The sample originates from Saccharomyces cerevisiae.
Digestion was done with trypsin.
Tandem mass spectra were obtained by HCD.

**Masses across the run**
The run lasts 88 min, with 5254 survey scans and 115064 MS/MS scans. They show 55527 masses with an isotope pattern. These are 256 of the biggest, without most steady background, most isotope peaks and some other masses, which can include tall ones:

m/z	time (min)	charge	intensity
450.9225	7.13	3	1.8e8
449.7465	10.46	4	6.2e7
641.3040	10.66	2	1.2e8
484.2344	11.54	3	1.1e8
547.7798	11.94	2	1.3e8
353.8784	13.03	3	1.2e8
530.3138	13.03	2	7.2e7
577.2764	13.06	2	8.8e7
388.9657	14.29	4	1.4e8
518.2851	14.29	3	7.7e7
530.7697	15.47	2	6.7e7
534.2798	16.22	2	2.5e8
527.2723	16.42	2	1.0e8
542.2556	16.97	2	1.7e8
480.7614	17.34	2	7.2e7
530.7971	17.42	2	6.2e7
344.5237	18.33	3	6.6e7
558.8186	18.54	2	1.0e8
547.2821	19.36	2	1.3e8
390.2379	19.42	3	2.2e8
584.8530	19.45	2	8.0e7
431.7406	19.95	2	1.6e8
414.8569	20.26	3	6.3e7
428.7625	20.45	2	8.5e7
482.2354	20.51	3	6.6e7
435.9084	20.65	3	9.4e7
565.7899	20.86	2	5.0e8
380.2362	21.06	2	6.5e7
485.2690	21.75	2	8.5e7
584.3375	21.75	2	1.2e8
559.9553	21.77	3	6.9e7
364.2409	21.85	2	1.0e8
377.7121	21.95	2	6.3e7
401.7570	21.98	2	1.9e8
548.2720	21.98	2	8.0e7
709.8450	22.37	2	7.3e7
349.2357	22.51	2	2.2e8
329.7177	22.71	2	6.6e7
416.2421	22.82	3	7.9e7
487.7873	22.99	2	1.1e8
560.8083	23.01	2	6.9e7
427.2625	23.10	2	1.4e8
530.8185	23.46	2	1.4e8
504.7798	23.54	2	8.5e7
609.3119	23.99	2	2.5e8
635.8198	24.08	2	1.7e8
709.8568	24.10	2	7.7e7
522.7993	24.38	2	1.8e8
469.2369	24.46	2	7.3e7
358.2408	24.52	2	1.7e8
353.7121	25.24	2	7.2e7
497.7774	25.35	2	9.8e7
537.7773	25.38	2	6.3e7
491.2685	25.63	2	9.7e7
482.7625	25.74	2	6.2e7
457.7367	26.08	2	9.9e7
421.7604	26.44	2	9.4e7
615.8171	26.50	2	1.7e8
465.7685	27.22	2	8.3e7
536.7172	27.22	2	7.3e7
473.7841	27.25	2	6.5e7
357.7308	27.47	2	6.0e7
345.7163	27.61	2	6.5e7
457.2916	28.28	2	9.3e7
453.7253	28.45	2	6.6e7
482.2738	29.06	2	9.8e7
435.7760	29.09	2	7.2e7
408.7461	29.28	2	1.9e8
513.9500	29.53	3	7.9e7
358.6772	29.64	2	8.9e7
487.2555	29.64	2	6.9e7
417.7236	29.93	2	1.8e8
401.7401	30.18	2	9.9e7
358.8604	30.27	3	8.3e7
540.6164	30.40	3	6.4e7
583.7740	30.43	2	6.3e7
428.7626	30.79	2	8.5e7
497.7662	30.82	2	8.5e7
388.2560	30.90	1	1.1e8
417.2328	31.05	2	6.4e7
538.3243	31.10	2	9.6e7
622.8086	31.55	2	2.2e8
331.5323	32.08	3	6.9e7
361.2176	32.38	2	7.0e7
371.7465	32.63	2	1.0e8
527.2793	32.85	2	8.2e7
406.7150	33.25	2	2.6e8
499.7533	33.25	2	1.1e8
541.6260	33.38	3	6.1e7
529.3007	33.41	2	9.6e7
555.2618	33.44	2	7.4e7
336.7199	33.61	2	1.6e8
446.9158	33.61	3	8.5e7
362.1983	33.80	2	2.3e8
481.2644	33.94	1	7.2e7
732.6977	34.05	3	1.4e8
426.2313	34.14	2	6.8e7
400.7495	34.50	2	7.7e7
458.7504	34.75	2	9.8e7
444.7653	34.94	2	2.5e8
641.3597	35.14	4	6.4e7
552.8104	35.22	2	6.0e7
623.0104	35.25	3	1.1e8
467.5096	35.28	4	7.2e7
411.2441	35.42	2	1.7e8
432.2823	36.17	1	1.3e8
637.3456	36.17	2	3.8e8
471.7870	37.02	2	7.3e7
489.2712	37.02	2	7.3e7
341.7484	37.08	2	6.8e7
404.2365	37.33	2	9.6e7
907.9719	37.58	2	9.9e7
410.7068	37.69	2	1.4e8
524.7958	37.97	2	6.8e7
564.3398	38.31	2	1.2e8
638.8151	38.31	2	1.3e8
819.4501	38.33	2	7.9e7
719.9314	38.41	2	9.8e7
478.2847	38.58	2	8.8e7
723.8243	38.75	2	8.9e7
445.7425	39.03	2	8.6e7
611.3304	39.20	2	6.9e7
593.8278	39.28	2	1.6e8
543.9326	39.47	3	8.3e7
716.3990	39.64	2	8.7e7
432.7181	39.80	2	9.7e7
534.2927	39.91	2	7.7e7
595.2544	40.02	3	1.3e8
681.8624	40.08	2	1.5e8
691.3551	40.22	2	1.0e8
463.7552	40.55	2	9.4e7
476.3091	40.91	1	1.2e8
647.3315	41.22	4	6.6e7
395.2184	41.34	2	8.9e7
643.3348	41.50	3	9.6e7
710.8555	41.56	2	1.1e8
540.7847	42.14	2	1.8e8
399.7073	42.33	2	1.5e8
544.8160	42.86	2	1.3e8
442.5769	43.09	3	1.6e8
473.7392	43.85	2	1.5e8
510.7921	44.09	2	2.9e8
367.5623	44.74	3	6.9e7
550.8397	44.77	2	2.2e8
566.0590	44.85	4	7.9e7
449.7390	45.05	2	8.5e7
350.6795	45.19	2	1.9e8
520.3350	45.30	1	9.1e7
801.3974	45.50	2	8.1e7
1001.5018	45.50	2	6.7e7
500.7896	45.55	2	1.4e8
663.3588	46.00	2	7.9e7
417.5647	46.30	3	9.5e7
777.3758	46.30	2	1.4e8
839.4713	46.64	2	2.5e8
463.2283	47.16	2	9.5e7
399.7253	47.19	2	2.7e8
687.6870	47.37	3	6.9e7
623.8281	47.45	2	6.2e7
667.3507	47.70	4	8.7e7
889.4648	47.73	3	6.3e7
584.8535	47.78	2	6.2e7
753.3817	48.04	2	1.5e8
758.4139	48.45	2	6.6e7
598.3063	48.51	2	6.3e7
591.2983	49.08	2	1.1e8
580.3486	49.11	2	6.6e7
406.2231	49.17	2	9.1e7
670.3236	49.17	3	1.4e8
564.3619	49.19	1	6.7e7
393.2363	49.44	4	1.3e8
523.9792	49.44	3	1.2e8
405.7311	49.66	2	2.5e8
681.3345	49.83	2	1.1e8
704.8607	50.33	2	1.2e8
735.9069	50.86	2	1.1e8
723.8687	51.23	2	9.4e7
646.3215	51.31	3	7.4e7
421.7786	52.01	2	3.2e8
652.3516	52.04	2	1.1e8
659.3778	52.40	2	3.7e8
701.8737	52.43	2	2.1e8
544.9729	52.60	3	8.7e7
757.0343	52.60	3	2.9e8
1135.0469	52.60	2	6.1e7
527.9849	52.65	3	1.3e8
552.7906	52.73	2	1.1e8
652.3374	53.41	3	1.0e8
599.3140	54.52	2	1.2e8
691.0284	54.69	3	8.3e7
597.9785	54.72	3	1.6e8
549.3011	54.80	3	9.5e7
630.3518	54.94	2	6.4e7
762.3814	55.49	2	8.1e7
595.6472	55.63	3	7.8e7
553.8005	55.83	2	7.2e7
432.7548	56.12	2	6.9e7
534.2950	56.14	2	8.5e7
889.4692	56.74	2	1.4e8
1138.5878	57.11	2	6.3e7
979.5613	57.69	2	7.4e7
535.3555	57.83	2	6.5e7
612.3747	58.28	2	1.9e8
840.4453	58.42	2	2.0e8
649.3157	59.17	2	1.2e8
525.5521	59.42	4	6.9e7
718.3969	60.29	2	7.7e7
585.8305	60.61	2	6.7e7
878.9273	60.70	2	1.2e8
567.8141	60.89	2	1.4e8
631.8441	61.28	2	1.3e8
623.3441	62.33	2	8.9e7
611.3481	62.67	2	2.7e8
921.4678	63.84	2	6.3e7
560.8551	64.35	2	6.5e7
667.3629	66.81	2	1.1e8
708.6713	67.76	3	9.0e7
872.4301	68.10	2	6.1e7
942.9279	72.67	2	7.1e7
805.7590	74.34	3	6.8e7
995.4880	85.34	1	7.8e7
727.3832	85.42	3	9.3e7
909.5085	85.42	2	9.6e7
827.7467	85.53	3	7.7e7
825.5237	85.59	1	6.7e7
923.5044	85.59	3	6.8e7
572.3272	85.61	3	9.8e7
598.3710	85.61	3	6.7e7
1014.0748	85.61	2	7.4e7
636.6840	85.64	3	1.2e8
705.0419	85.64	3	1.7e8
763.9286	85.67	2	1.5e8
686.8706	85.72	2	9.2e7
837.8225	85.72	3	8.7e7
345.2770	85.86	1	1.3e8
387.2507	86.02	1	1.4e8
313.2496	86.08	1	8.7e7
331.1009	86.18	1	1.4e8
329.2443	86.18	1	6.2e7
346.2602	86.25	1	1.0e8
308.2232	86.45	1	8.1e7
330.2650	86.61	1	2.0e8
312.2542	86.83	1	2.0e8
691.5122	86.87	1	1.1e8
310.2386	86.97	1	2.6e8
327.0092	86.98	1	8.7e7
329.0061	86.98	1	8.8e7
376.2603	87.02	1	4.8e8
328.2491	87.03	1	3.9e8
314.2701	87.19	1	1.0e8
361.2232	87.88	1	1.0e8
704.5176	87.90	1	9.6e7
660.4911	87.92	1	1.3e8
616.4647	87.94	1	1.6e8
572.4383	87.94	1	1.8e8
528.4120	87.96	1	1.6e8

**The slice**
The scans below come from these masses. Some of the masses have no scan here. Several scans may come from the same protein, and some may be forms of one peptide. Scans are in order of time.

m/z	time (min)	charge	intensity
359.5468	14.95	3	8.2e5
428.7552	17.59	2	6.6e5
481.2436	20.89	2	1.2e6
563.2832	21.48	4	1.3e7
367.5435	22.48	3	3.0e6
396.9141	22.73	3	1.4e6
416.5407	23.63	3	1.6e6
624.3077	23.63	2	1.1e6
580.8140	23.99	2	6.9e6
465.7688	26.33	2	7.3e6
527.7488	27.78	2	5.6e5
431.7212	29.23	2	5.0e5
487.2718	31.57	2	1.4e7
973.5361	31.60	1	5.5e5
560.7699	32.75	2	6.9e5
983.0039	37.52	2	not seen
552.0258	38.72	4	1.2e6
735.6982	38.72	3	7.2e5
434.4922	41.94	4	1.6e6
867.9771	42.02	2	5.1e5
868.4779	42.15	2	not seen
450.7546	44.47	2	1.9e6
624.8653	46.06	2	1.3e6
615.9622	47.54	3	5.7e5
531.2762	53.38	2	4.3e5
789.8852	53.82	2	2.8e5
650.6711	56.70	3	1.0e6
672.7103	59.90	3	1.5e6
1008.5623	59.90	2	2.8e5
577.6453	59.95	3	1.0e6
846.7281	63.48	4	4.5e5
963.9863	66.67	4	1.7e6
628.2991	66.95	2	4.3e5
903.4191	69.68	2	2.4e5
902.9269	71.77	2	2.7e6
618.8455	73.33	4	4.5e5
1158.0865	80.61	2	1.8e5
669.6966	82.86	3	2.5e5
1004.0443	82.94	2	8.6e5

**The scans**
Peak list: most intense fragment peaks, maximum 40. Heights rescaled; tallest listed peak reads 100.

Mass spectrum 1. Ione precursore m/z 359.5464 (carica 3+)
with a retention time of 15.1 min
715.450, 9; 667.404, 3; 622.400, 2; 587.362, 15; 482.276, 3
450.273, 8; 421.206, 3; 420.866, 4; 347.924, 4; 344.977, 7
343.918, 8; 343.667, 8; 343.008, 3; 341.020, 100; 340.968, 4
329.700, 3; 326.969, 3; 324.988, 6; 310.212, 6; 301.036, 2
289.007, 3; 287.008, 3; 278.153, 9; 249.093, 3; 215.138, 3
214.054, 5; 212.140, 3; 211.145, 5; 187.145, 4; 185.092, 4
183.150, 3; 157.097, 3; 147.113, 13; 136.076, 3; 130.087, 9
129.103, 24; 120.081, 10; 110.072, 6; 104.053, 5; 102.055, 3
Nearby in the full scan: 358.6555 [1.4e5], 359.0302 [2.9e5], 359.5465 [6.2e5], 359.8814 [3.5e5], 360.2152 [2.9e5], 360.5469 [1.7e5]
What each peak is: 104.053 -> imm. M, 129.103 -> y1-H2O, 130.087 -> y1-NH3, 147.113 -> y1, 187.145 -> a2, 215.138 -> b2, 278.153 -> y2, 310.212 -> int. PLV, 450.273 -> y8-CH4SO++, 482.276 -> y8++, 587.362 -> y5, 715.450 -> y6
First choice: LTM[Oxidation]KPLVMK (99%)
Source protein: Small ribosomal subunit protein uS5m (MRPS5, P33759)

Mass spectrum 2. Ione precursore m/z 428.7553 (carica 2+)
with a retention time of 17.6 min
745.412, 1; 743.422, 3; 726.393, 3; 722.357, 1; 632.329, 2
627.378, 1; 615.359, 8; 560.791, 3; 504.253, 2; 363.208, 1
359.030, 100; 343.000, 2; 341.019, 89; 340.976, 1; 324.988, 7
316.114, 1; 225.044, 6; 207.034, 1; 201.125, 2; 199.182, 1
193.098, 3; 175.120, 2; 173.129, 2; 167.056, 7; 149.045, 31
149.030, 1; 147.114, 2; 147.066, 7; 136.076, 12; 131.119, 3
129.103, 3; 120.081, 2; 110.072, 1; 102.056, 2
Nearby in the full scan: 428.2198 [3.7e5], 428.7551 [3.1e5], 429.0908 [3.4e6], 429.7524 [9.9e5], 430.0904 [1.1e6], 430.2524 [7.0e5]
What each peak is: 175.120 -> y1, 615.359 -> y5, 726.393 -> y6-NH3, 743.422 -> y6
First choice: LQNVNLR (90%)
Source protein: Protein MNE1 (MNE1, P24720)

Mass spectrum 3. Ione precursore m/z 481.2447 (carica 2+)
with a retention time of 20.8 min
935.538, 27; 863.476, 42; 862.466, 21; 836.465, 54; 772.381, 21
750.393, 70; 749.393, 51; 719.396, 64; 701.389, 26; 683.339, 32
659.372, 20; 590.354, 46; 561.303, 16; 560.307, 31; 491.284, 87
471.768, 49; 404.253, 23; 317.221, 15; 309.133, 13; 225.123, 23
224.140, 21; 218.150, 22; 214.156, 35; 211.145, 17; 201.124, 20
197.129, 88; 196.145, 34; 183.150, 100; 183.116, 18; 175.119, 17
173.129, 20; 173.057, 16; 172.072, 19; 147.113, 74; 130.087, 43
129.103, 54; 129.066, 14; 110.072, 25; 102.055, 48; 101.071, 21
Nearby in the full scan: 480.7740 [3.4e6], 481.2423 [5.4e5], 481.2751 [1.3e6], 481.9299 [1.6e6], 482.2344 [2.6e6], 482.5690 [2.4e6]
What each peak is: 102.055 -> imm. E, 129.103 -> y1-H2O, 130.087 -> y1-NH3, 147.113 -> y1, 172.072 -> b2, 560.307 -> y6, 659.372 -> y7
First choice: NGMVGLGEGK (90%)
Source protein: Small ribosomal subunit protein uS5m (MRPS5, P33759)
Looks chimeric with: QLEVSSGIK/2 at m/z 480.77, with 317.221 -> y3, 404.253 -> y4, 491.284 -> y5, 590.354 -> y6, 719.396 -> y7

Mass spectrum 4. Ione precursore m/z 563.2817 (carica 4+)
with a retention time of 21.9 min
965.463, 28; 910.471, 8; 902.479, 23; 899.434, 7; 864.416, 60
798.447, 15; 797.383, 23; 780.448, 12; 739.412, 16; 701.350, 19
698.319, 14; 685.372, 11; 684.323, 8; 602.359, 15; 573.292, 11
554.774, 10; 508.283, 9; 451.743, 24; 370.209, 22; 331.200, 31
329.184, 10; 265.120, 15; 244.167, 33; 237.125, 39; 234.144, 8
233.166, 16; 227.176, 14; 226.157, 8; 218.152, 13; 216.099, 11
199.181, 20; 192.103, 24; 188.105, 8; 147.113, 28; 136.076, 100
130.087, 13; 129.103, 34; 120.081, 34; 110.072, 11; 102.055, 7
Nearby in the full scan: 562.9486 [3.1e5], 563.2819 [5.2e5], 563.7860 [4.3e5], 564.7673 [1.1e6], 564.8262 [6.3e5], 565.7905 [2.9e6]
What each peak is: none made
First choice: unassigned

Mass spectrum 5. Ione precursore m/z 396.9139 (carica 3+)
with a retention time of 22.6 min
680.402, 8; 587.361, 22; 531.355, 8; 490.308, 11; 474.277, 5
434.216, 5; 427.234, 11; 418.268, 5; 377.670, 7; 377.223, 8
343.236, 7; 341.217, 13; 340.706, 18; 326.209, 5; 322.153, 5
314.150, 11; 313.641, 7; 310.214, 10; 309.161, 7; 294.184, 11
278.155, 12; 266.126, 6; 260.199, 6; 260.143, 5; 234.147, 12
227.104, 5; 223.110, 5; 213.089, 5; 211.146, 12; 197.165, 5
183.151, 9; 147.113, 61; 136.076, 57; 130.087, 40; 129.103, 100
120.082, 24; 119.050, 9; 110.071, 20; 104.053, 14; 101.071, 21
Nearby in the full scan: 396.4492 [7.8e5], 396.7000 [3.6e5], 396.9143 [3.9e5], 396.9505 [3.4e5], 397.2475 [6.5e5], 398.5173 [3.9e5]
Compared with scan 1, this peptide measures about 112.10 Da heavier. The peaks in common include scan 1's y1, y2 and y5.
What each peak is: 104.053 -> imm. M, 129.103 -> y1-H2O, 130.087 -> y1-NH3, 147.113 -> y1, 260.143 -> y2-H2O, 278.155 -> y2, 294.184 -> y5++, 310.214 -> int. PLV, 326.209 -> b3-NH3, 343.236 -> b3, 377.223 -> y3, 474.277 -> b4, 490.308 -> y4, 587.361 -> y5
First choice: KLTMKPLVMK (99%)
Source protein: Small ribosomal subunit protein uS5m (MRPS5, P33759)

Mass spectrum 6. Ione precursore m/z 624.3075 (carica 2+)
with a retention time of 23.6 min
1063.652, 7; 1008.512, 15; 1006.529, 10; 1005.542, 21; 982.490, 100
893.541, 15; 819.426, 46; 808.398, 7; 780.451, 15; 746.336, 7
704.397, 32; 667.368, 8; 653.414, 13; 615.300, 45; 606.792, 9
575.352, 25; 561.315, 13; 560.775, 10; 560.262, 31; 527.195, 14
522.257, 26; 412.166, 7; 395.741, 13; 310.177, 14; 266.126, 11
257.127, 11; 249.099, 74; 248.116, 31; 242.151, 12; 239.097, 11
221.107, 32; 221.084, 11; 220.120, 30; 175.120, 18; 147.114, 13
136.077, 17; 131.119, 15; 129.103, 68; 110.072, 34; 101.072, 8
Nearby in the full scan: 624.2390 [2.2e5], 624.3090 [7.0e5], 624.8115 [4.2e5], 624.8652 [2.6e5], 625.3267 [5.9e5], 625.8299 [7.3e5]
What each peak is: 101.072 -> a1, 110.072 -> imm. H, 136.077 -> imm. Y, 175.120 -> y1, 248.116 -> b2-H2O, 249.099 -> b2-NH3, 266.126 -> b2, 412.166 -> b3-NH3, 527.195 -> b4-NH3, 575.352 -> y5, 615.300 -> parent-H2O++, 704.397 -> y6, 819.426 -> y7, 982.490 -> y8
First choice: QHYDESLLSR (99%)
Source protein: Small ribosomal subunit protein uS5m (MRPS5, P33759)

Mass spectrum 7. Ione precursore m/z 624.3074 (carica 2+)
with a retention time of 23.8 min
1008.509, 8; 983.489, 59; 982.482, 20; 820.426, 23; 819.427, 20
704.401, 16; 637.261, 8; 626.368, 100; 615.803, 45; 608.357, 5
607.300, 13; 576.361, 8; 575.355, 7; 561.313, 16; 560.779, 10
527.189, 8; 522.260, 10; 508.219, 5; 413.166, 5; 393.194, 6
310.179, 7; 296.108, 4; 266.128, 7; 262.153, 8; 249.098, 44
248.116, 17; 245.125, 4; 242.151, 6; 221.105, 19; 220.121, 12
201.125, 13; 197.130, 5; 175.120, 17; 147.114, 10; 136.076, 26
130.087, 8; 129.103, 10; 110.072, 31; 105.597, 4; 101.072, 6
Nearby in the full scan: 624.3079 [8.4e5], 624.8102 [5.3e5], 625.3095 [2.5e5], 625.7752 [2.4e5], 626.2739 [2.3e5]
Same precursor as scan 6 and at about the same time. The peaks in common include scan 6's b2, y1, y5, y6, y7 and y8.
What each peak is: 101.072 -> a1, 110.072 -> imm. H, 136.076 -> imm. Y, 175.120 -> y1, 201.125 -> int. SL, 245.125 -> y2-NH3, 248.116 -> b2-H2O, 249.098 -> b2-NH3, 262.153 -> y2, 266.128 -> b2, 527.189 -> b4-NH3, 575.355 -> y5, 615.803 -> parent-NH3++, 704.401 -> y6, 819.427 -> y7, 982.482 -> y8
First choice: QHYDESLLSR (99%)
Source protein: Small ribosomal subunit protein uS5m (MRPS5, P33759)

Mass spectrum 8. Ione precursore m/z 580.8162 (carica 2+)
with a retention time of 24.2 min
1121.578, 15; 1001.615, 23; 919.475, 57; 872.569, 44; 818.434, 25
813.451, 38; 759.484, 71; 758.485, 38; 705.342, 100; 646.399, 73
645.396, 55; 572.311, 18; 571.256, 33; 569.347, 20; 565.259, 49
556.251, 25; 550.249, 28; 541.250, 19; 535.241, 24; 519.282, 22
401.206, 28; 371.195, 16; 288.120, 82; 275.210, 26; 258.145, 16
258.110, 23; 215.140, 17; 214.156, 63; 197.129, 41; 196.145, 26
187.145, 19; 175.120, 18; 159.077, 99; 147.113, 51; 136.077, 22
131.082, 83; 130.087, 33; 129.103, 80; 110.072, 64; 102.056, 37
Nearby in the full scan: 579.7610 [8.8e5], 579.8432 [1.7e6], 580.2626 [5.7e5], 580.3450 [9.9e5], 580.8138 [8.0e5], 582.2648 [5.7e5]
What each peak is: 102.056 -> imm. E, 129.103 -> y1-H2O, 130.087 -> y1-NH3, 147.113 -> y1, 214.156 -> a2, 258.110 -> int. GEA, 258.145 -> y2-H2O, 371.195 -> int. IGEA, 401.206 -> y8-NH3++, 519.282 -> y5, 705.342 -> y7, 818.434 -> y8, 919.475 -> y9
First choice: QITIGEAATEK (99%)
Source protein: C-1-tetrahydrofolate synthase, mitochondrial (MIS1, P09440)

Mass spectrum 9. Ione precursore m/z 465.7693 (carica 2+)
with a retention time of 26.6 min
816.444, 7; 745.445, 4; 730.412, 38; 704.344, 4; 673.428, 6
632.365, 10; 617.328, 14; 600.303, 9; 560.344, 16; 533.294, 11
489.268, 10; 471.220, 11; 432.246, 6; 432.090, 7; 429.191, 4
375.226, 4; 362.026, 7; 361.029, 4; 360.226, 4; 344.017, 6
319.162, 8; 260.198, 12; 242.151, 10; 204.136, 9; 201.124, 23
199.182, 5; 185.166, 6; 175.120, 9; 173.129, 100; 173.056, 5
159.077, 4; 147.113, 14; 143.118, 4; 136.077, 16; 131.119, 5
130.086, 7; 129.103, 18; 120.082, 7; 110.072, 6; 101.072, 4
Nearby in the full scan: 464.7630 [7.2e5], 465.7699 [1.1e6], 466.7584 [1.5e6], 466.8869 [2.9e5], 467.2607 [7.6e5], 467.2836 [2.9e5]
What each peak is: 101.072 -> imm. Q, 129.103 -> y1-H2O, 130.086 -> y1-NH3, 147.113 -> y1, 173.129 -> a2, 201.124 -> b2, 242.151 -> int. LQ, 260.198 -> y2, 375.226 -> y3, 471.220 -> int. LQND, 489.268 -> y4, 600.303 -> y5-NH3, 617.328 -> y5, 730.412 -> y6
First choice: SILQNDIK (99%)
Source protein: ATP synthase assembly factor FMC1, mitochondrial (FMC1, P40491)

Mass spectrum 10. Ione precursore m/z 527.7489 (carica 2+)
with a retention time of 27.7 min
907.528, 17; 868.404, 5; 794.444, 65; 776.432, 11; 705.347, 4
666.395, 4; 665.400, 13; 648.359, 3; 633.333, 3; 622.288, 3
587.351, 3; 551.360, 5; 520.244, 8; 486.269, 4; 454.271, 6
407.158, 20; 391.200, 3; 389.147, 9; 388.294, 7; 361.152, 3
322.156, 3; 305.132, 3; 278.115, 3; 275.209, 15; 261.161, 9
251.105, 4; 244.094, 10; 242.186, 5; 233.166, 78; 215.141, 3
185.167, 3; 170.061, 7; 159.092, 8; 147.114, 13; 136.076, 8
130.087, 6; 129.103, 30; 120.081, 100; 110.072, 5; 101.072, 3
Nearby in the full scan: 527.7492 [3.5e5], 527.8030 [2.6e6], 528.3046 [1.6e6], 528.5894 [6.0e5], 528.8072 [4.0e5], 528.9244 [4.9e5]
What each peak is: 101.072 -> imm. Q, 129.103 -> y1-H2O, 130.087 -> y1-NH3, 136.076 -> imm. Y, 147.114 -> y1, 159.092 -> imm. W, 242.186 -> y2-H2O, 322.156 -> a2, 705.347 -> y6, 868.404 -> y7
First choice: WYDDSQIK (90%)
Source protein: Altered inheritance of mitochondria protein 46, mitochondrial (AIM46, P38885)

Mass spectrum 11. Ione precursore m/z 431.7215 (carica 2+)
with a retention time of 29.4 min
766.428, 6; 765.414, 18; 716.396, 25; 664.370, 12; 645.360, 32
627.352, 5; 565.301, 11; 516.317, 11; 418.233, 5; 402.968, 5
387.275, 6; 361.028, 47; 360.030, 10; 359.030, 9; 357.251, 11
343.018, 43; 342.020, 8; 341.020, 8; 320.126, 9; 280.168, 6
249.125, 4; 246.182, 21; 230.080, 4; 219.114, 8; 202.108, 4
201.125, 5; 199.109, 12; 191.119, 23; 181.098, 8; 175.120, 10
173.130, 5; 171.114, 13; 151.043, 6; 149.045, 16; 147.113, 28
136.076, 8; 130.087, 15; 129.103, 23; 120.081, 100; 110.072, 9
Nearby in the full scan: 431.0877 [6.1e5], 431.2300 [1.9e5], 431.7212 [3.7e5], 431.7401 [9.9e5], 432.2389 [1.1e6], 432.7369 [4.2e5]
What each peak is: 120.081 -> imm. F, 129.103 -> y1-H2O, 130.087 -> y1-NH3, 147.113 -> y1, 230.080 -> b2, 357.251 -> y3
First choice: DNFEPLK (80%); alternatively something unlisted (20%)
Source protein: Protein MNE1 (MNE1, P24720), if the peptide is right

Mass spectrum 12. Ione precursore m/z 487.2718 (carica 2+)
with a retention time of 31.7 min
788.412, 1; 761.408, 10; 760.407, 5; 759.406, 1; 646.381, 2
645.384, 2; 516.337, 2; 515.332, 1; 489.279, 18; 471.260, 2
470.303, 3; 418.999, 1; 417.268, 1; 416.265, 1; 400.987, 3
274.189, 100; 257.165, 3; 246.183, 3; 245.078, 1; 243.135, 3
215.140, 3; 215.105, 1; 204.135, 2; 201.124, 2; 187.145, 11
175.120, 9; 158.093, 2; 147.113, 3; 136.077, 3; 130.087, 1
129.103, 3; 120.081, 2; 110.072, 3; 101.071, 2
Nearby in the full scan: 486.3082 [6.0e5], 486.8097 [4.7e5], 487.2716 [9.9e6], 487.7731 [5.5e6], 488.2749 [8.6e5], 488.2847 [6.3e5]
What each peak is: 158.093 -> y1-NH3, 175.120 -> y1, 187.145 -> a2, 215.140 -> b2, 416.265 -> y4, 515.332 -> y5, 759.406 -> y7
First choice: TLDEVALGR (90%)
Source protein: Small ribosomal subunit protein uS5m (MRPS5, P33759)

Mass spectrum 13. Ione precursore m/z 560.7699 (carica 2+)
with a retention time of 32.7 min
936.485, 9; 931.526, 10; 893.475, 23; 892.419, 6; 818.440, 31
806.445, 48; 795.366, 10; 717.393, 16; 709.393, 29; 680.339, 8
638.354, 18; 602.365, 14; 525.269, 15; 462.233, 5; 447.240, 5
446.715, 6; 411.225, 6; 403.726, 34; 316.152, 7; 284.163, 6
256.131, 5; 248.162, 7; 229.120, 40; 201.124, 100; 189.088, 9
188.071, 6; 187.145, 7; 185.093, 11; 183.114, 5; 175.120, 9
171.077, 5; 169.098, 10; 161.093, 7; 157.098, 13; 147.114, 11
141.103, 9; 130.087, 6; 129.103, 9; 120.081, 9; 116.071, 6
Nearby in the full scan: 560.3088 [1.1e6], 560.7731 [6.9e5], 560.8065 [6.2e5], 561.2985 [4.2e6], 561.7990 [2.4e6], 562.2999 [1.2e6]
What each peak is: 120.081 -> imm. F, 175.120 -> y1, 201.124 -> a2, 229.120 -> b2, 446.715 -> y8++, 462.233 -> y4, 680.339 -> y6, 795.366 -> y7, 892.419 -> y8
First choice: LDPDAFGETR (99%)
Source protein: [Pyruvate dehydrogenase [acetyl-transferring]]-phosphatase 2, mitochondrial (PTC6, P25646)

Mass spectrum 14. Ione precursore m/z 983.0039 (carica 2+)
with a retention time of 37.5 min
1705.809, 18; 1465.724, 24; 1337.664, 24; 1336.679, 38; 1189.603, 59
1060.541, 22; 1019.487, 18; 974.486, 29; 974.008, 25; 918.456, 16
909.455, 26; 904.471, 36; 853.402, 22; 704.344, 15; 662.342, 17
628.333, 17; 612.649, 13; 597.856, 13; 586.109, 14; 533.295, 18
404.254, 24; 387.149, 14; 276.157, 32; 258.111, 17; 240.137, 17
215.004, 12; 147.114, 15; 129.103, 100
What each peak is: 129.103 -> y1-H2O, 147.114 -> y1, 258.111 -> int. QE, 276.157 -> y2, 404.254 -> y3, 533.295 -> y4, 628.333 -> b5, 662.342 -> y5, 853.402 -> y14-NH3++, 904.471 -> y7, 909.455 -> b15++, 918.456 -> y15++, 974.008 -> parent-NH3++, 1019.487 -> y8, 1060.541 -> b9, 1189.603 -> y10, 1336.679 -> y11, 1465.724 -> y12, 1705.809 -> y14-NH3
First choice: KIQEEFGLDLEEEKEK with an M+1 precursor (99%)
Source protein: Protein PET100, mitochondrial (PET100, P38958)

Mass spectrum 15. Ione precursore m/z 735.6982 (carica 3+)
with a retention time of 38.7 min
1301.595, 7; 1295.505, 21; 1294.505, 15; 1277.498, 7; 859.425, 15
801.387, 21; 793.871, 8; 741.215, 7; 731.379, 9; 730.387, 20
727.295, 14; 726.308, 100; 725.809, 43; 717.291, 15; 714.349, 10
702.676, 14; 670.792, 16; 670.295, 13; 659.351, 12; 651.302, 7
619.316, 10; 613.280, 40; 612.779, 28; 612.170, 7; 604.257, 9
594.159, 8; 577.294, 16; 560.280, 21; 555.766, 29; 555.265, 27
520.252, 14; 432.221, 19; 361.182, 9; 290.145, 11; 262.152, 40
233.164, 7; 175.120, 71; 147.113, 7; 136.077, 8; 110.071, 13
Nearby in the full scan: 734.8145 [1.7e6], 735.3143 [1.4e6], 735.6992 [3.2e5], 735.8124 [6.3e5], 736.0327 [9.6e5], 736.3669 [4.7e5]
What each peak is: 110.071 -> imm. H, 175.120 -> y1, 262.152 -> y2, 520.252 -> b5, 577.294 -> y5, 619.316 -> b6, 651.302 -> y12++, 714.349 -> y6, 793.871 -> y14++, 801.387 -> y7, 1301.595 -> y12
First choice: VPEGHVWVTGDNLSHSLDSR (90%)
Source protein: Mitochondrial inner membrane protease subunit 1 (IMP1, P28627)

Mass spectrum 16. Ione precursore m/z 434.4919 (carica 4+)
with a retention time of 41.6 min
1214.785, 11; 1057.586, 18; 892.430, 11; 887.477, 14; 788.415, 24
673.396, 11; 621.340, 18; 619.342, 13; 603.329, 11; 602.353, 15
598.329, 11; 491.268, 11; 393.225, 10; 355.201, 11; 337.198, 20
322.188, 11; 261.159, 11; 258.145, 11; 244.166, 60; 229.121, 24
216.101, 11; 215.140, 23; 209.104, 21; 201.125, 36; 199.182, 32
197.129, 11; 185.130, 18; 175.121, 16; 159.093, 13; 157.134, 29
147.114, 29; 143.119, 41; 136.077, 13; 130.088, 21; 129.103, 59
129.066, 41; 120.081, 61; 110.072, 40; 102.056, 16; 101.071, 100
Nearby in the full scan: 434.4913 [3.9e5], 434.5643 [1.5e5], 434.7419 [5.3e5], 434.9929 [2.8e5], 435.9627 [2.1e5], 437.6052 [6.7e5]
What each peak is: 101.071 -> a2, 102.056 -> imm. E, 110.072 -> imm. H, 129.066 -> b2, 129.103 -> y1-H2O, 130.088 -> y1-NH3, 147.114 -> y1, 157.134 -> int. LA-CO, 185.130 -> int. LA, 201.125 -> int. VE-CO, 209.104 -> int. AH, 229.121 -> int. VE, 244.166 -> y2, 258.145 -> int. KE, 322.188 -> int. LAH, 337.198 -> y6++, 355.201 -> y3-H2O, 393.225 -> int. LAHA, 602.353 -> y5, 673.396 -> y6, 788.415 -> y7, 887.477 -> y8, 1057.586 -> y10
First choice: GAVELAHAVVDATKEPK (99%)
Source protein: C-1-tetrahydrofolate synthase, mitochondrial (MIS1, P09440)

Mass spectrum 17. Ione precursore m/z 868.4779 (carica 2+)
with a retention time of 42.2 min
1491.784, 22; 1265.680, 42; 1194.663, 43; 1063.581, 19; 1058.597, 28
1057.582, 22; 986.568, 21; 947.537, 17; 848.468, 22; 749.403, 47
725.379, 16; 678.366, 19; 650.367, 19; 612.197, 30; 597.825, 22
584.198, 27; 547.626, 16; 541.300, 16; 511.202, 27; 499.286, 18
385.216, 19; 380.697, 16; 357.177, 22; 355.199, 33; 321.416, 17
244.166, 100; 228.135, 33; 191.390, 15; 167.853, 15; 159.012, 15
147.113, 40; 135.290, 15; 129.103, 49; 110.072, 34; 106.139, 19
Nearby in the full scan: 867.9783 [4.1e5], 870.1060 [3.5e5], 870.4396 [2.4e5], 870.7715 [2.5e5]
What each peak is: 110.072 -> imm. H, 129.103 -> y1-H2O, 147.113 -> y1, 228.135 -> b3, 244.166 -> y2, 355.199 -> y3-H2O, 357.177 -> b4, 541.300 -> b6, 597.825 -> y11++, 650.367 -> a7, 678.366 -> b7, 749.403 -> b8, 848.468 -> b9, 947.537 -> b10, 986.568 -> y9, 1057.582 -> y10, 1194.663 -> y11, 1265.680 -> y12, 1491.784 -> b15
First choice: GAVELAHAVVDATKEPK with an M+1 precursor (99%)
Source protein: C-1-tetrahydrofolate synthase, mitochondrial (MIS1, P09440)

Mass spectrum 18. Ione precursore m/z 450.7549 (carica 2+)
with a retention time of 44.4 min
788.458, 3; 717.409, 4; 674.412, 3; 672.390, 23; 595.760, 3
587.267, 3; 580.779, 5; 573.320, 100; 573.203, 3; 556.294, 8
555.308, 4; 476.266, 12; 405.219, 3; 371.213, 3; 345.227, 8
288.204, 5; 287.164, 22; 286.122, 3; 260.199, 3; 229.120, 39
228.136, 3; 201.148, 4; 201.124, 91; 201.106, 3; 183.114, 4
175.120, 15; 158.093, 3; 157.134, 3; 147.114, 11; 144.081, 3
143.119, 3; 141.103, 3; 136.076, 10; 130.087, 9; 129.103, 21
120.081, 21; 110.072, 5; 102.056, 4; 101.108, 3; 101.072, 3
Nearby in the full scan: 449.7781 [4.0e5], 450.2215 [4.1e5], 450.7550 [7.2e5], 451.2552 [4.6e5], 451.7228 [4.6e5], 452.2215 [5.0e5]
What each peak is: 158.093 -> y1-NH3, 175.120 -> y1, 201.124 -> a2, 229.120 -> b2, 286.122 -> int. PMG, 287.164 -> y5++, 288.204 -> y2, 345.227 -> y3, 476.266 -> y4, 556.294 -> y5-NH3, 573.320 -> y5, 672.390 -> y6
First choice: DIVPMGIR (99%)
Source protein: Small ribosomal subunit protein bS6m (MRP17, P28778)

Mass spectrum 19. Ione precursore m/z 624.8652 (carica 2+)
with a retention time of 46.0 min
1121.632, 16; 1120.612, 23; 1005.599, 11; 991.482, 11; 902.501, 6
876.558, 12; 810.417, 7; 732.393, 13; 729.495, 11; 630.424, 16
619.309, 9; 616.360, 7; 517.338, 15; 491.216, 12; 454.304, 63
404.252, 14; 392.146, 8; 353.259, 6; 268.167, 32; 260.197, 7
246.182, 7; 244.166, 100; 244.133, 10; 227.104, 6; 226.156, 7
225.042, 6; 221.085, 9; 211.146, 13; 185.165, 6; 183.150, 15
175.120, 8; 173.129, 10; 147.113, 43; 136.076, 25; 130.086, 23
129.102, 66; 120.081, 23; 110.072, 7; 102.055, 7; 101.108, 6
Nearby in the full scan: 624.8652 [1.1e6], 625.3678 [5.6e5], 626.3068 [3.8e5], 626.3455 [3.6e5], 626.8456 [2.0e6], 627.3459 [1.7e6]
What each peak is: 101.108 -> a1, 102.055 -> imm. E, 120.081 -> imm. F, 129.102 -> y1-H2O, 130.086 -> y1-NH3, 147.113 -> y1, 227.104 -> b2-NH3, 244.133 -> b2, 246.182 -> y2, 392.146 -> int. DEF, 404.252 -> y4, 491.216 -> int. DEFV, 517.338 -> y5, 616.360 -> parent-NH3++, 619.309 -> b5, 630.424 -> y6, 729.495 -> y7, 732.393 -> b6, 876.558 -> y8, 902.501 -> b8, 1005.599 -> y9, 1120.612 -> y10
First choice: KDEFVILGTVK (99%)
Source protein: Altered inheritance of mitochondria protein 46, mitochondrial (AIM46, P38885)

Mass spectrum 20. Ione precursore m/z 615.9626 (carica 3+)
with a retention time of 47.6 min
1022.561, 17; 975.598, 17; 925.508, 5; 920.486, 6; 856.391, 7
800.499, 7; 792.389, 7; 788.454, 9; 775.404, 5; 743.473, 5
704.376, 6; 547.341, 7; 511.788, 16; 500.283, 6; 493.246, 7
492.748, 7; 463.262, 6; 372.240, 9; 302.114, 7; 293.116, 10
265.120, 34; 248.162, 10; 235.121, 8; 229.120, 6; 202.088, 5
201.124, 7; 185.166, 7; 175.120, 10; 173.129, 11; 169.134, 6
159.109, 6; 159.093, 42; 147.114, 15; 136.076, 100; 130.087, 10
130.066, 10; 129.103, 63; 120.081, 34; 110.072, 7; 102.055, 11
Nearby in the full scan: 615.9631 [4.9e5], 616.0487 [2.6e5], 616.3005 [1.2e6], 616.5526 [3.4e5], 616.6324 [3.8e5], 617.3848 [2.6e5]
What each peak is: 102.055 -> imm. E, 110.072 -> imm. H, 129.103 -> y1-H2O, 130.087 -> y1-NH3, 136.076 -> imm. Y, 147.114 -> y1, 159.093 -> imm. W, 235.121 -> int. PH, 248.162 -> y2, 265.120 -> a2, 293.116 -> b2, 302.114 -> int. DW, 463.262 -> y9++, 511.788 -> y10++, 788.454 -> y8, 925.508 -> y9, 1022.561 -> y10
First choice: YETDWEPHDVAALATK (90%)
Source protein: Flavin prenyltransferase PAD1, mitochondrial (PAD1, P33751)

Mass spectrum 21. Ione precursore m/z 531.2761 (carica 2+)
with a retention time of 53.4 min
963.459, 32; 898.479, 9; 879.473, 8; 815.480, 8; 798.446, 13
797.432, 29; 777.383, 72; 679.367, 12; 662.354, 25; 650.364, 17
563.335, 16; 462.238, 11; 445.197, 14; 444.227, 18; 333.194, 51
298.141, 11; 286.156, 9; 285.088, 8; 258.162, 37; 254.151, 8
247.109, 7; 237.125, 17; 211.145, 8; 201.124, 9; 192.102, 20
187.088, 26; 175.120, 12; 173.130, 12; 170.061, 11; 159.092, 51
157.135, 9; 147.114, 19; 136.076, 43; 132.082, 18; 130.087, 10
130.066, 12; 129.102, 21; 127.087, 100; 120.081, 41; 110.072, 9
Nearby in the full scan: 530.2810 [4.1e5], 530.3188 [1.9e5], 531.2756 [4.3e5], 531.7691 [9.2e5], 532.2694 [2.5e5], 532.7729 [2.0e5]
What each peak is: 120.081 -> imm. F, 136.076 -> imm. Y, 175.120 -> y1, 237.125 -> a2, 247.109 -> b2-H2O, 563.335 -> y5, 650.364 -> y6, 797.432 -> y7, 898.479 -> y8
First choice: YTFSGFIAR (95%)
Source protein: Membrane-anchored lipid-binding protein LAM6 (LAM6, Q08001)
Looks chimeric with: VWDSIEWK/2 at m/z 531.77, with 147.114 -> y1, 286.156 -> b2, 333.194 -> y2, 462.238 -> y3, 662.354 -> y5, 777.383 -> y6, 963.459 -> y7

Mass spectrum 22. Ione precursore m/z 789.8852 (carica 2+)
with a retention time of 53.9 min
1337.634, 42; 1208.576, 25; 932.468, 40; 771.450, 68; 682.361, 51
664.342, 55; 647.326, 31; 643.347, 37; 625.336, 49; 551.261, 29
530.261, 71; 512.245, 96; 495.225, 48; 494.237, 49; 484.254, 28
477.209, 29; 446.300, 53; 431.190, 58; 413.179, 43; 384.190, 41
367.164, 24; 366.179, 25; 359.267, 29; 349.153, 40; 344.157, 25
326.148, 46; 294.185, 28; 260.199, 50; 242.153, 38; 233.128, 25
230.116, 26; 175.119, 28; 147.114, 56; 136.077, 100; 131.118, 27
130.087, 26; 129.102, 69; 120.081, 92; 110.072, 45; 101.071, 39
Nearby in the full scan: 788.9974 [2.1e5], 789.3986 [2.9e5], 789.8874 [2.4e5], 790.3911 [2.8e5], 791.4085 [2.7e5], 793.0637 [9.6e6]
What each peak is: 101.071 -> imm. Q, 120.081 -> imm. F, 129.102 -> y1-H2O, 130.087 -> y1-NH3, 147.114 -> y1, 242.153 -> b2, 647.326 -> y5, 932.468 -> y8, 1208.576 -> y10, 1337.634 -> y11
First choice: IQEEFGLDLEEEK (90%)
Source protein: Protein PET100, mitochondrial (PET100, P38958)

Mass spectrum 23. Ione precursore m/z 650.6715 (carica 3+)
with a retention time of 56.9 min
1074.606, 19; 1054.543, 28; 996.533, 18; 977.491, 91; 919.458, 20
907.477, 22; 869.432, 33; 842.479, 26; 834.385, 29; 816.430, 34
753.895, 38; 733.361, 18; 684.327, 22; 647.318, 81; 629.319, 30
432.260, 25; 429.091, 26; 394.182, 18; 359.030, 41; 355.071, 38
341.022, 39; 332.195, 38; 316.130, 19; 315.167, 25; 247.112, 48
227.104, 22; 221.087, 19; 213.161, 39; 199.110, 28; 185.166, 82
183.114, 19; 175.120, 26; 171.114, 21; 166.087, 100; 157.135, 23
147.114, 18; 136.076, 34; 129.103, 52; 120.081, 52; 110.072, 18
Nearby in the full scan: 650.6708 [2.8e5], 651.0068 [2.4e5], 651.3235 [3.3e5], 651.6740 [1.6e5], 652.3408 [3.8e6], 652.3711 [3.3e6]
What each peak is: 120.081 -> imm. F, 175.120 -> y1, 185.166 -> a2, 213.161 -> b2, 432.260 -> y4, 733.361 -> y6, 869.432 -> y15++, 977.491 -> y8
First choice: IVAANNFDKPFWDGSIR (90%)
Source protein: Mitochondrial inner membrane protease subunit 1 (IMP1, P28627)

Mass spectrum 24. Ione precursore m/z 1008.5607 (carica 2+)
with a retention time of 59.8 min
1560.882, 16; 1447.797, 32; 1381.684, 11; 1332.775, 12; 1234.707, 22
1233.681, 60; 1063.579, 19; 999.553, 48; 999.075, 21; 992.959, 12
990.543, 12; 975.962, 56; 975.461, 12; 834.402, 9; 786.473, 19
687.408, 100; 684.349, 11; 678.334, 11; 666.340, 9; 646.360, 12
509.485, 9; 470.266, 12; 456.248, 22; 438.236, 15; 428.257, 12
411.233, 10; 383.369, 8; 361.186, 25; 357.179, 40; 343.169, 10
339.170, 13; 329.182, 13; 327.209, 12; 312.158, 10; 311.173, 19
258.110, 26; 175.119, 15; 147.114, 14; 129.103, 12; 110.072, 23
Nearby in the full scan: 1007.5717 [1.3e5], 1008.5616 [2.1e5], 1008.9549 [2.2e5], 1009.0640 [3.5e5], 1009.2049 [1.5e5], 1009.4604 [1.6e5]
What each peak is: 129.103 -> y1-H2O, 147.114 -> y1, 258.110 -> b3, 312.158 -> int. VPD, 329.182 -> a4, 339.170 -> b4-H2O, 357.179 -> b4, 428.257 -> a5, 438.236 -> b5-H2O, 456.248 -> b5, 666.340 -> b7-H2O, 684.349 -> b7, 687.408 -> y6, 786.473 -> y7, 999.553 -> parent-H2O++, 1063.579 -> y9, 1233.681 -> y11, 1332.775 -> y12, 1447.797 -> y13, 1560.882 -> y14
First choice: EGAVVIDVGINYVPDISKK (99%)
Source protein: C-1-tetrahydrofolate synthase, mitochondrial (MIS1, P09440)

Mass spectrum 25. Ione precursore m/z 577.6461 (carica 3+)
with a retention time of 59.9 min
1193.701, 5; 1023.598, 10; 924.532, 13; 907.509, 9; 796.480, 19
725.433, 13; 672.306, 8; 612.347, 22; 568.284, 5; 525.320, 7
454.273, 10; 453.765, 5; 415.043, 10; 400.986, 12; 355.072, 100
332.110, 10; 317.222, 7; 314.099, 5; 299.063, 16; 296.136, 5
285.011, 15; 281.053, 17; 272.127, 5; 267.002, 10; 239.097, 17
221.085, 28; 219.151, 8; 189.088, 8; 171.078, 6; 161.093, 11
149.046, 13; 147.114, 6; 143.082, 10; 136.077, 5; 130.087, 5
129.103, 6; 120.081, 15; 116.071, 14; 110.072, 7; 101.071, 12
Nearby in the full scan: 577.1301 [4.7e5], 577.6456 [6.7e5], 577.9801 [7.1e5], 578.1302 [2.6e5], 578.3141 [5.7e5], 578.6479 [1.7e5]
What each peak is: 101.071 -> imm. Q, 110.072 -> imm. H, 129.103 -> y1-H2O, 130.087 -> y1-NH3, 147.114 -> y1, 161.093 -> a2, 171.078 -> b2-H2O, 189.088 -> b2, 272.127 -> b3-H2O, 296.136 -> int. SAH, 317.222 -> y3, 453.765 -> y9-H2O++, 454.273 -> y4, 525.320 -> y5, 612.347 -> y6, 725.433 -> y7, 796.480 -> y8, 907.509 -> y9-NH3, 924.532 -> y9, 1023.598 -> y10, 1193.701 -> y12
First choice: STTTM[Oxidation]GLVQALSAHLGK (99%)
Source protein: C-1-tetrahydrofolate synthase, mitochondrial (MIS1, P09440)

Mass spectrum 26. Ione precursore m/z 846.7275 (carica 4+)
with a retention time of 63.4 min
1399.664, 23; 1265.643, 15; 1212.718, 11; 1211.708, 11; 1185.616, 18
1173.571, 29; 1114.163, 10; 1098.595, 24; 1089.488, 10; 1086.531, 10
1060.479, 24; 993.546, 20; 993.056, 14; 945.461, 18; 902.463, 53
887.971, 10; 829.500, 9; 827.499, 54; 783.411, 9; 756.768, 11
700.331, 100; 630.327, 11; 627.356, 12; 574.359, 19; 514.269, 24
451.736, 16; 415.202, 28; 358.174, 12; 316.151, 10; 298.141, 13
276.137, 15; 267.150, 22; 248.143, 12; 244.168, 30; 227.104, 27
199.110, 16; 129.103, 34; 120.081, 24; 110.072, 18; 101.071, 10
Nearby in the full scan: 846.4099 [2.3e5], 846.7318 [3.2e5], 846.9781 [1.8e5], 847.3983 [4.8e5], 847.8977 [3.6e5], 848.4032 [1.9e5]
What each peak is: 101.071 -> a1, 110.072 -> imm. H, 120.081 -> imm. F, 248.143 -> a2, 276.137 -> b2, 298.141 -> int. VES-H2O, 316.151 -> int. VES, 358.174 -> b3-NH3, 451.736 -> y8++, 627.356 -> b11-NH3++, 887.971 -> y16++, 902.463 -> y8, 993.056 -> y18++, 1098.595 -> y10, 1185.616 -> y11, 1211.708 -> y22++
First choice: QFVESEKLPVIKPLPLHLESPVPSDIDISR with an M+1 precursor (60%); alternatively something unlisted (40%)
Source protein: C-1-tetrahydrofolate synthase, mitochondrial (MIS1, P09440), if the peptide is right

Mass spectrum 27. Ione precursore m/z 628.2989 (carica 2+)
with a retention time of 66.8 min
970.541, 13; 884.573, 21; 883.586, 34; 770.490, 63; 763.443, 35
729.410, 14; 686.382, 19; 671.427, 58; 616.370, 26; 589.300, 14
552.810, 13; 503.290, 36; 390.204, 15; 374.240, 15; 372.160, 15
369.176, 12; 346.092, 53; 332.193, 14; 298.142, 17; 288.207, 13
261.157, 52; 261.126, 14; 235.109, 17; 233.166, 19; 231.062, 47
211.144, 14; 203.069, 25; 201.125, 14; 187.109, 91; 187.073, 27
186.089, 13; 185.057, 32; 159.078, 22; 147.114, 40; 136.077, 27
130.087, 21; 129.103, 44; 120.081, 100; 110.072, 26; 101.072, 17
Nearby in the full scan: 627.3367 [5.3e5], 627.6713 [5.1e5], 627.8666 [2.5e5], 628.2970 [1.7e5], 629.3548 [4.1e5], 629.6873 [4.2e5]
What each peak is: 120.081 -> imm. F, 129.103 -> y1-H2O, 130.087 -> y1-NH3, 147.114 -> y1, 203.069 -> a2, 231.062 -> b2, 261.157 -> y2, 346.092 -> b3, 374.240 -> y3, 390.204 -> int. FIE, 503.290 -> y4, 616.370 -> y5, 763.443 -> y6
First choice: DDDFFIELNK (99%)
Source protein: Altered inheritance of mitochondria protein 46, mitochondrial (AIM46, P38885)

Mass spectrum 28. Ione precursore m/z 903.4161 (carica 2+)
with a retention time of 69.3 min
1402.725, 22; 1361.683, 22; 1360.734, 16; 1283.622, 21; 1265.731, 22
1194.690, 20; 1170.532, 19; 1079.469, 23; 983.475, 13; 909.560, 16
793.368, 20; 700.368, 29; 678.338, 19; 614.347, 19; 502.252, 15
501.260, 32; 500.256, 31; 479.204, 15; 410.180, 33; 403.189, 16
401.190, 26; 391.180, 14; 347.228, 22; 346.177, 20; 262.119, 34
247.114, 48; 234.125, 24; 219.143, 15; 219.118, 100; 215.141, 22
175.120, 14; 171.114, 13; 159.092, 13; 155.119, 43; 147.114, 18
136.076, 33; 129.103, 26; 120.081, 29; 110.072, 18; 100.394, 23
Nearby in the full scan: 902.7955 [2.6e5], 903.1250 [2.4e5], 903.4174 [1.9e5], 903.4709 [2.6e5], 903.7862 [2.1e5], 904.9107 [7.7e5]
What each peak is: 120.081 -> imm. F, 129.103 -> y1-H2O, 136.076 -> imm. Y, 147.114 -> y1, 234.125 -> a2, 262.119 -> b2, 391.180 -> y3, 403.189 -> int. N[Deamidated]SSI, 678.338 -> y6, 793.368 -> y7, 1170.532 -> y10, 1283.622 -> y11
First choice: NFNFLYDVN[Deamidated]SSIEDK (98%)
Source protein: C-1-tetrahydrofolate synthase, mitochondrial (MIS1, P09440)

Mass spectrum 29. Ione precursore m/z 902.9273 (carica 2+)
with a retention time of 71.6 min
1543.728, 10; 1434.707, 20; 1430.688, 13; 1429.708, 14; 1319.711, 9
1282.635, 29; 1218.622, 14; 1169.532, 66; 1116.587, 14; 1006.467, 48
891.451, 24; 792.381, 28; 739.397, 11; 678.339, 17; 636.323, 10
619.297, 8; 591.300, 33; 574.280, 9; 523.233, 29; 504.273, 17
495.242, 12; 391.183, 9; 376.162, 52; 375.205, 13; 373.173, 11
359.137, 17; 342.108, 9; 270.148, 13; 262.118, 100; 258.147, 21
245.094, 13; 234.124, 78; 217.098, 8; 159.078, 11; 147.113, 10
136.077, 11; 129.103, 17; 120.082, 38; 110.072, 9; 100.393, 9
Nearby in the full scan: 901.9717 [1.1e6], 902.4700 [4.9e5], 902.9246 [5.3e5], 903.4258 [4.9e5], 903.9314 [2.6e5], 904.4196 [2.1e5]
Against scan 28, this peptide measures about 0.98 Da lighter. Recurring here: scan 28's b2, y1, y3 and y6. Shifted by that mass: scan 28's y7 to 792.381, y10 to 1169.532, y11 to 1282.635.
What each peak is: 120.082 -> imm. F, 129.103 -> y1-H2O, 136.077 -> imm. Y, 147.113 -> y1, 234.124 -> a2, 245.094 -> b2-NH3, 262.118 -> b2, 359.137 -> b3-NH3, 373.173 -> y3-H2O, 375.205 -> int. NFL, 376.162 -> b3, 391.183 -> y3, 495.242 -> a4, 504.273 -> y4, 523.233 -> b4, 574.280 -> y5-NH3, 591.300 -> y5, 619.297 -> b5-NH3, 636.323 -> b5, 678.339 -> y6, 792.381 -> y7, 891.451 -> y8, 1006.467 -> y9, 1169.532 -> y10, 1282.635 -> y11, 1429.708 -> y12, 1543.728 -> b13
First choice: NFNFLYDVNSSIEDK (99%)
Source protein: C-1-tetrahydrofolate synthase, mitochondrial (MIS1, P09440)

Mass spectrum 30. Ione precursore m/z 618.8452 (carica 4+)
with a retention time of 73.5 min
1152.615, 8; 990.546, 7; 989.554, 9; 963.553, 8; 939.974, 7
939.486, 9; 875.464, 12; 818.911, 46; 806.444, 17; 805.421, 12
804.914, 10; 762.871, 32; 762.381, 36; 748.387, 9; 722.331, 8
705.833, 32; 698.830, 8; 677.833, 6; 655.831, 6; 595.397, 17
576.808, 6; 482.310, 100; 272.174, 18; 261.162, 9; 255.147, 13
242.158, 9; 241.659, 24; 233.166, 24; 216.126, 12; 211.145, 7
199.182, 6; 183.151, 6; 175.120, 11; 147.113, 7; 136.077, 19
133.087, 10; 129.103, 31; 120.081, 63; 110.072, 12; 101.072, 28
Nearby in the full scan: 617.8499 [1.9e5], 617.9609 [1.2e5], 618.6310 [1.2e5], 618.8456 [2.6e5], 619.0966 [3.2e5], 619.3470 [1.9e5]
What each peak is: 101.072 -> imm. Q, 110.072 -> imm. H, 175.120 -> y1, 183.151 -> int. LP-CO, 211.145 -> int. LP, 241.659 -> y4++, 255.147 -> y2-NH3, 272.174 -> y2, 482.310 -> y4, 595.397 -> y5, 705.833 -> b13++, 762.381 -> b14++, 818.911 -> b15++, 875.464 -> b16++, 939.486 -> b17++
First choice: KISDINDDDSIHGLLIQLPLPR (90%)
Source protein: C-1-tetrahydrofolate synthase, mitochondrial (MIS1, P09440)

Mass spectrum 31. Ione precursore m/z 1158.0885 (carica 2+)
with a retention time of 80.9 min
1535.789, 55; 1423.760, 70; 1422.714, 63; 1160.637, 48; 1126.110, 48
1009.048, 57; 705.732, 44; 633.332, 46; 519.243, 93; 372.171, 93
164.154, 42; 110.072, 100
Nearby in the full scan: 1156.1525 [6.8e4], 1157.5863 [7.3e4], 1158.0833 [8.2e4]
What each peak is: 110.072 -> imm. H, 372.171 -> b3, 519.243 -> b4, 1160.637 -> y11, 1422.714 -> y13, 1535.789 -> y14
First choice: AYHFLM[Oxidation]LFDSSAAVQSEILR with an M+1 precursor (90%)
Source protein: Small ribosomal subunit protein bS6m (MRP17, P28778)

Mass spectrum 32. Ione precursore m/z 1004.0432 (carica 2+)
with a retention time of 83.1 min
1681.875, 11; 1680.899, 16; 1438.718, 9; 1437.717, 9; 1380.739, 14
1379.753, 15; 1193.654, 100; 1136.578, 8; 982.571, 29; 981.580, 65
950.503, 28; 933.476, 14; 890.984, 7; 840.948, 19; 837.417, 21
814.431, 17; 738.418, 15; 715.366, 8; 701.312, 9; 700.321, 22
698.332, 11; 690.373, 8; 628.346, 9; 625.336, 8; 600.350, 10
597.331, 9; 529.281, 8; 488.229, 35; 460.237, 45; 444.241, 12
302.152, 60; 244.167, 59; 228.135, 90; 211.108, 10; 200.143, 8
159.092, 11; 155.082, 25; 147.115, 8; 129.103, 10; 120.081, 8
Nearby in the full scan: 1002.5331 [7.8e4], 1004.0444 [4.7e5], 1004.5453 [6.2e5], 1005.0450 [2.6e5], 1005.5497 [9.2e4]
What each peak is: 120.081 -> imm. F, 129.103 -> y1-H2O, 147.115 -> y1, 155.082 -> int. PG, 159.092 -> imm. W, 200.143 -> a2, 211.108 -> b2-NH3, 228.135 -> b2, 244.167 -> y2, 302.152 -> int. PGF, 488.229 -> int. PGFW, 597.331 -> y11++, 600.350 -> a6, 625.336 -> int. PATLNQ, 628.346 -> b6, 690.373 -> y12++, 814.431 -> b7, 840.948 -> y15++, 981.580 -> y9, 1193.654 -> y11, 1379.753 -> y12, 1680.899 -> y15
First choice: LNVPGFWPDPATLNQIPK (90%)
Source protein: Protein PET100, mitochondrial (PET100, P38958)

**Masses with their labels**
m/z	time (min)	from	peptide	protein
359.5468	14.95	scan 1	LTM[Oxidation]KPLVMK	MRPS5
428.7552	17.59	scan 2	LQNVNLR	MNE1
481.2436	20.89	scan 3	NGMVGLGEGK	MRPS5
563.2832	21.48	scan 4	unlabelled	-
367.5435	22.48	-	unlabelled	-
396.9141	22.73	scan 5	KLTMKPLVMK	MRPS5
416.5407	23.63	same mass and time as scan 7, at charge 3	QHYDESLLSR	MRPS5
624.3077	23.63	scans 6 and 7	QHYDESLLSR	MRPS5
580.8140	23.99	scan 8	QITIGEAATEK	MIS1
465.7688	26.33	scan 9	SILQNDIK	FMC1
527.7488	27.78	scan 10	WYDDSQIK	AIM46
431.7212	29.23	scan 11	DNFEPLK (uncertain)	MNE1, if the peptide is right
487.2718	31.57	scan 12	TLDEVALGR	MRPS5
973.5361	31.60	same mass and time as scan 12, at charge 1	TLDEVALGR	MRPS5
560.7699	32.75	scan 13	LDPDAFGETR	PTC6
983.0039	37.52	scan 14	KIQEEFGLDLEEEKEK with an M+1 precursor	PET100
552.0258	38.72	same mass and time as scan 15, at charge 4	VPEGHVWVTGDNLSHSLDSR	IMP1
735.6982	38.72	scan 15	VPEGHVWVTGDNLSHSLDSR	IMP1
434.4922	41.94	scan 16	GAVELAHAVVDATKEPK	MIS1
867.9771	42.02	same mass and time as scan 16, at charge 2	GAVELAHAVVDATKEPK	MIS1
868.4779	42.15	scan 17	GAVELAHAVVDATKEPK with an M+1 precursor	MIS1
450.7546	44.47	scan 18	DIVPMGIR	MRP17
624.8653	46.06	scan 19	KDEFVILGTVK	AIM46
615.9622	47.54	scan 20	YETDWEPHDVAALATK	PAD1
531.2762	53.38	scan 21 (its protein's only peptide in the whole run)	YTFSGFIAR	LAM6 (rests on one peptide)
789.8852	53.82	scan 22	IQEEFGLDLEEEK	PET100
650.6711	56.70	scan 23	IVAANNFDKPFWDGSIR	IMP1
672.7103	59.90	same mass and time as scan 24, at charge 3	EGAVVIDVGINYVPDISKK	MIS1
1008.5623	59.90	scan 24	EGAVVIDVGINYVPDISKK	MIS1
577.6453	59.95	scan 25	STTTM[Oxidation]GLVQALSAHLGK	MIS1
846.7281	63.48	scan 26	QFVESEKLPVIKPLPLHLESPVPSDIDISR with an M+1 precursor (uncertain)	MIS1, if the peptide is right
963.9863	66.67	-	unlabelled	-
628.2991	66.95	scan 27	DDDFFIELNK	AIM46
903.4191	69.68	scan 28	NFNFLYDVN[Deamidated]SSIEDK	MIS1
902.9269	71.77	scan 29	NFNFLYDVNSSIEDK	MIS1
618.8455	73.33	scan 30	KISDINDDDSIHGLLIQLPLPR	MIS1
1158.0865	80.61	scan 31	AYHFLM[Oxidation]LFDSSAAVQSEILR with an M+1 precursor	MRP17
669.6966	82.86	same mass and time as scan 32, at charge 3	LNVPGFWPDPATLNQIPK	PET100
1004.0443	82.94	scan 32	LNVPGFWPDPATLNQIPK	PET100

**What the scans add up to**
- Scans 1, 3, 5, 6, 7 and 12: 5 peptides of Small ribosomal subunit protein uS5m (MRPS5, P33759). These scans cover residues 14-23, 143-152, 176-185 and 285-293 of its 307 residues.
- Scans 8, 16, 17, 24, 25, 28, 29 and 30: 6 peptides of C-1-tetrahydrofolate synthase, mitochondrial (MIS1, P09440). These scans cover residues 115-136, 258-276, 415-431, 572-582 and 835-866 of its 975 residues. Scan 26 may belong here too.
- Scans 10, 19 and 27: 3 peptides of Altered inheritance of mitochondria protein 46, mitochondrial (AIM46, P38885). These scans cover residues 61-68, 243-252 and 265-275 of its 310 residues.
- Scans 14, 22 and 32: 3 peptides of Protein PET100, mitochondrial (PET100, P38958). These scans cover residues 43-60 and 86-101 of its 111 residues.
- Scans 15 and 23: 2 peptides of Mitochondrial inner membrane protease subunit 1 (IMP1, P28627). These scans cover residues 121-140 and 154-170 of its 190 residues.
- Scans 18 and 31: 2 peptides of Small ribosomal subunit protein bS6m (MRP17, P28778). These scans cover residues 41-48 and 64-83 of its 131 residues.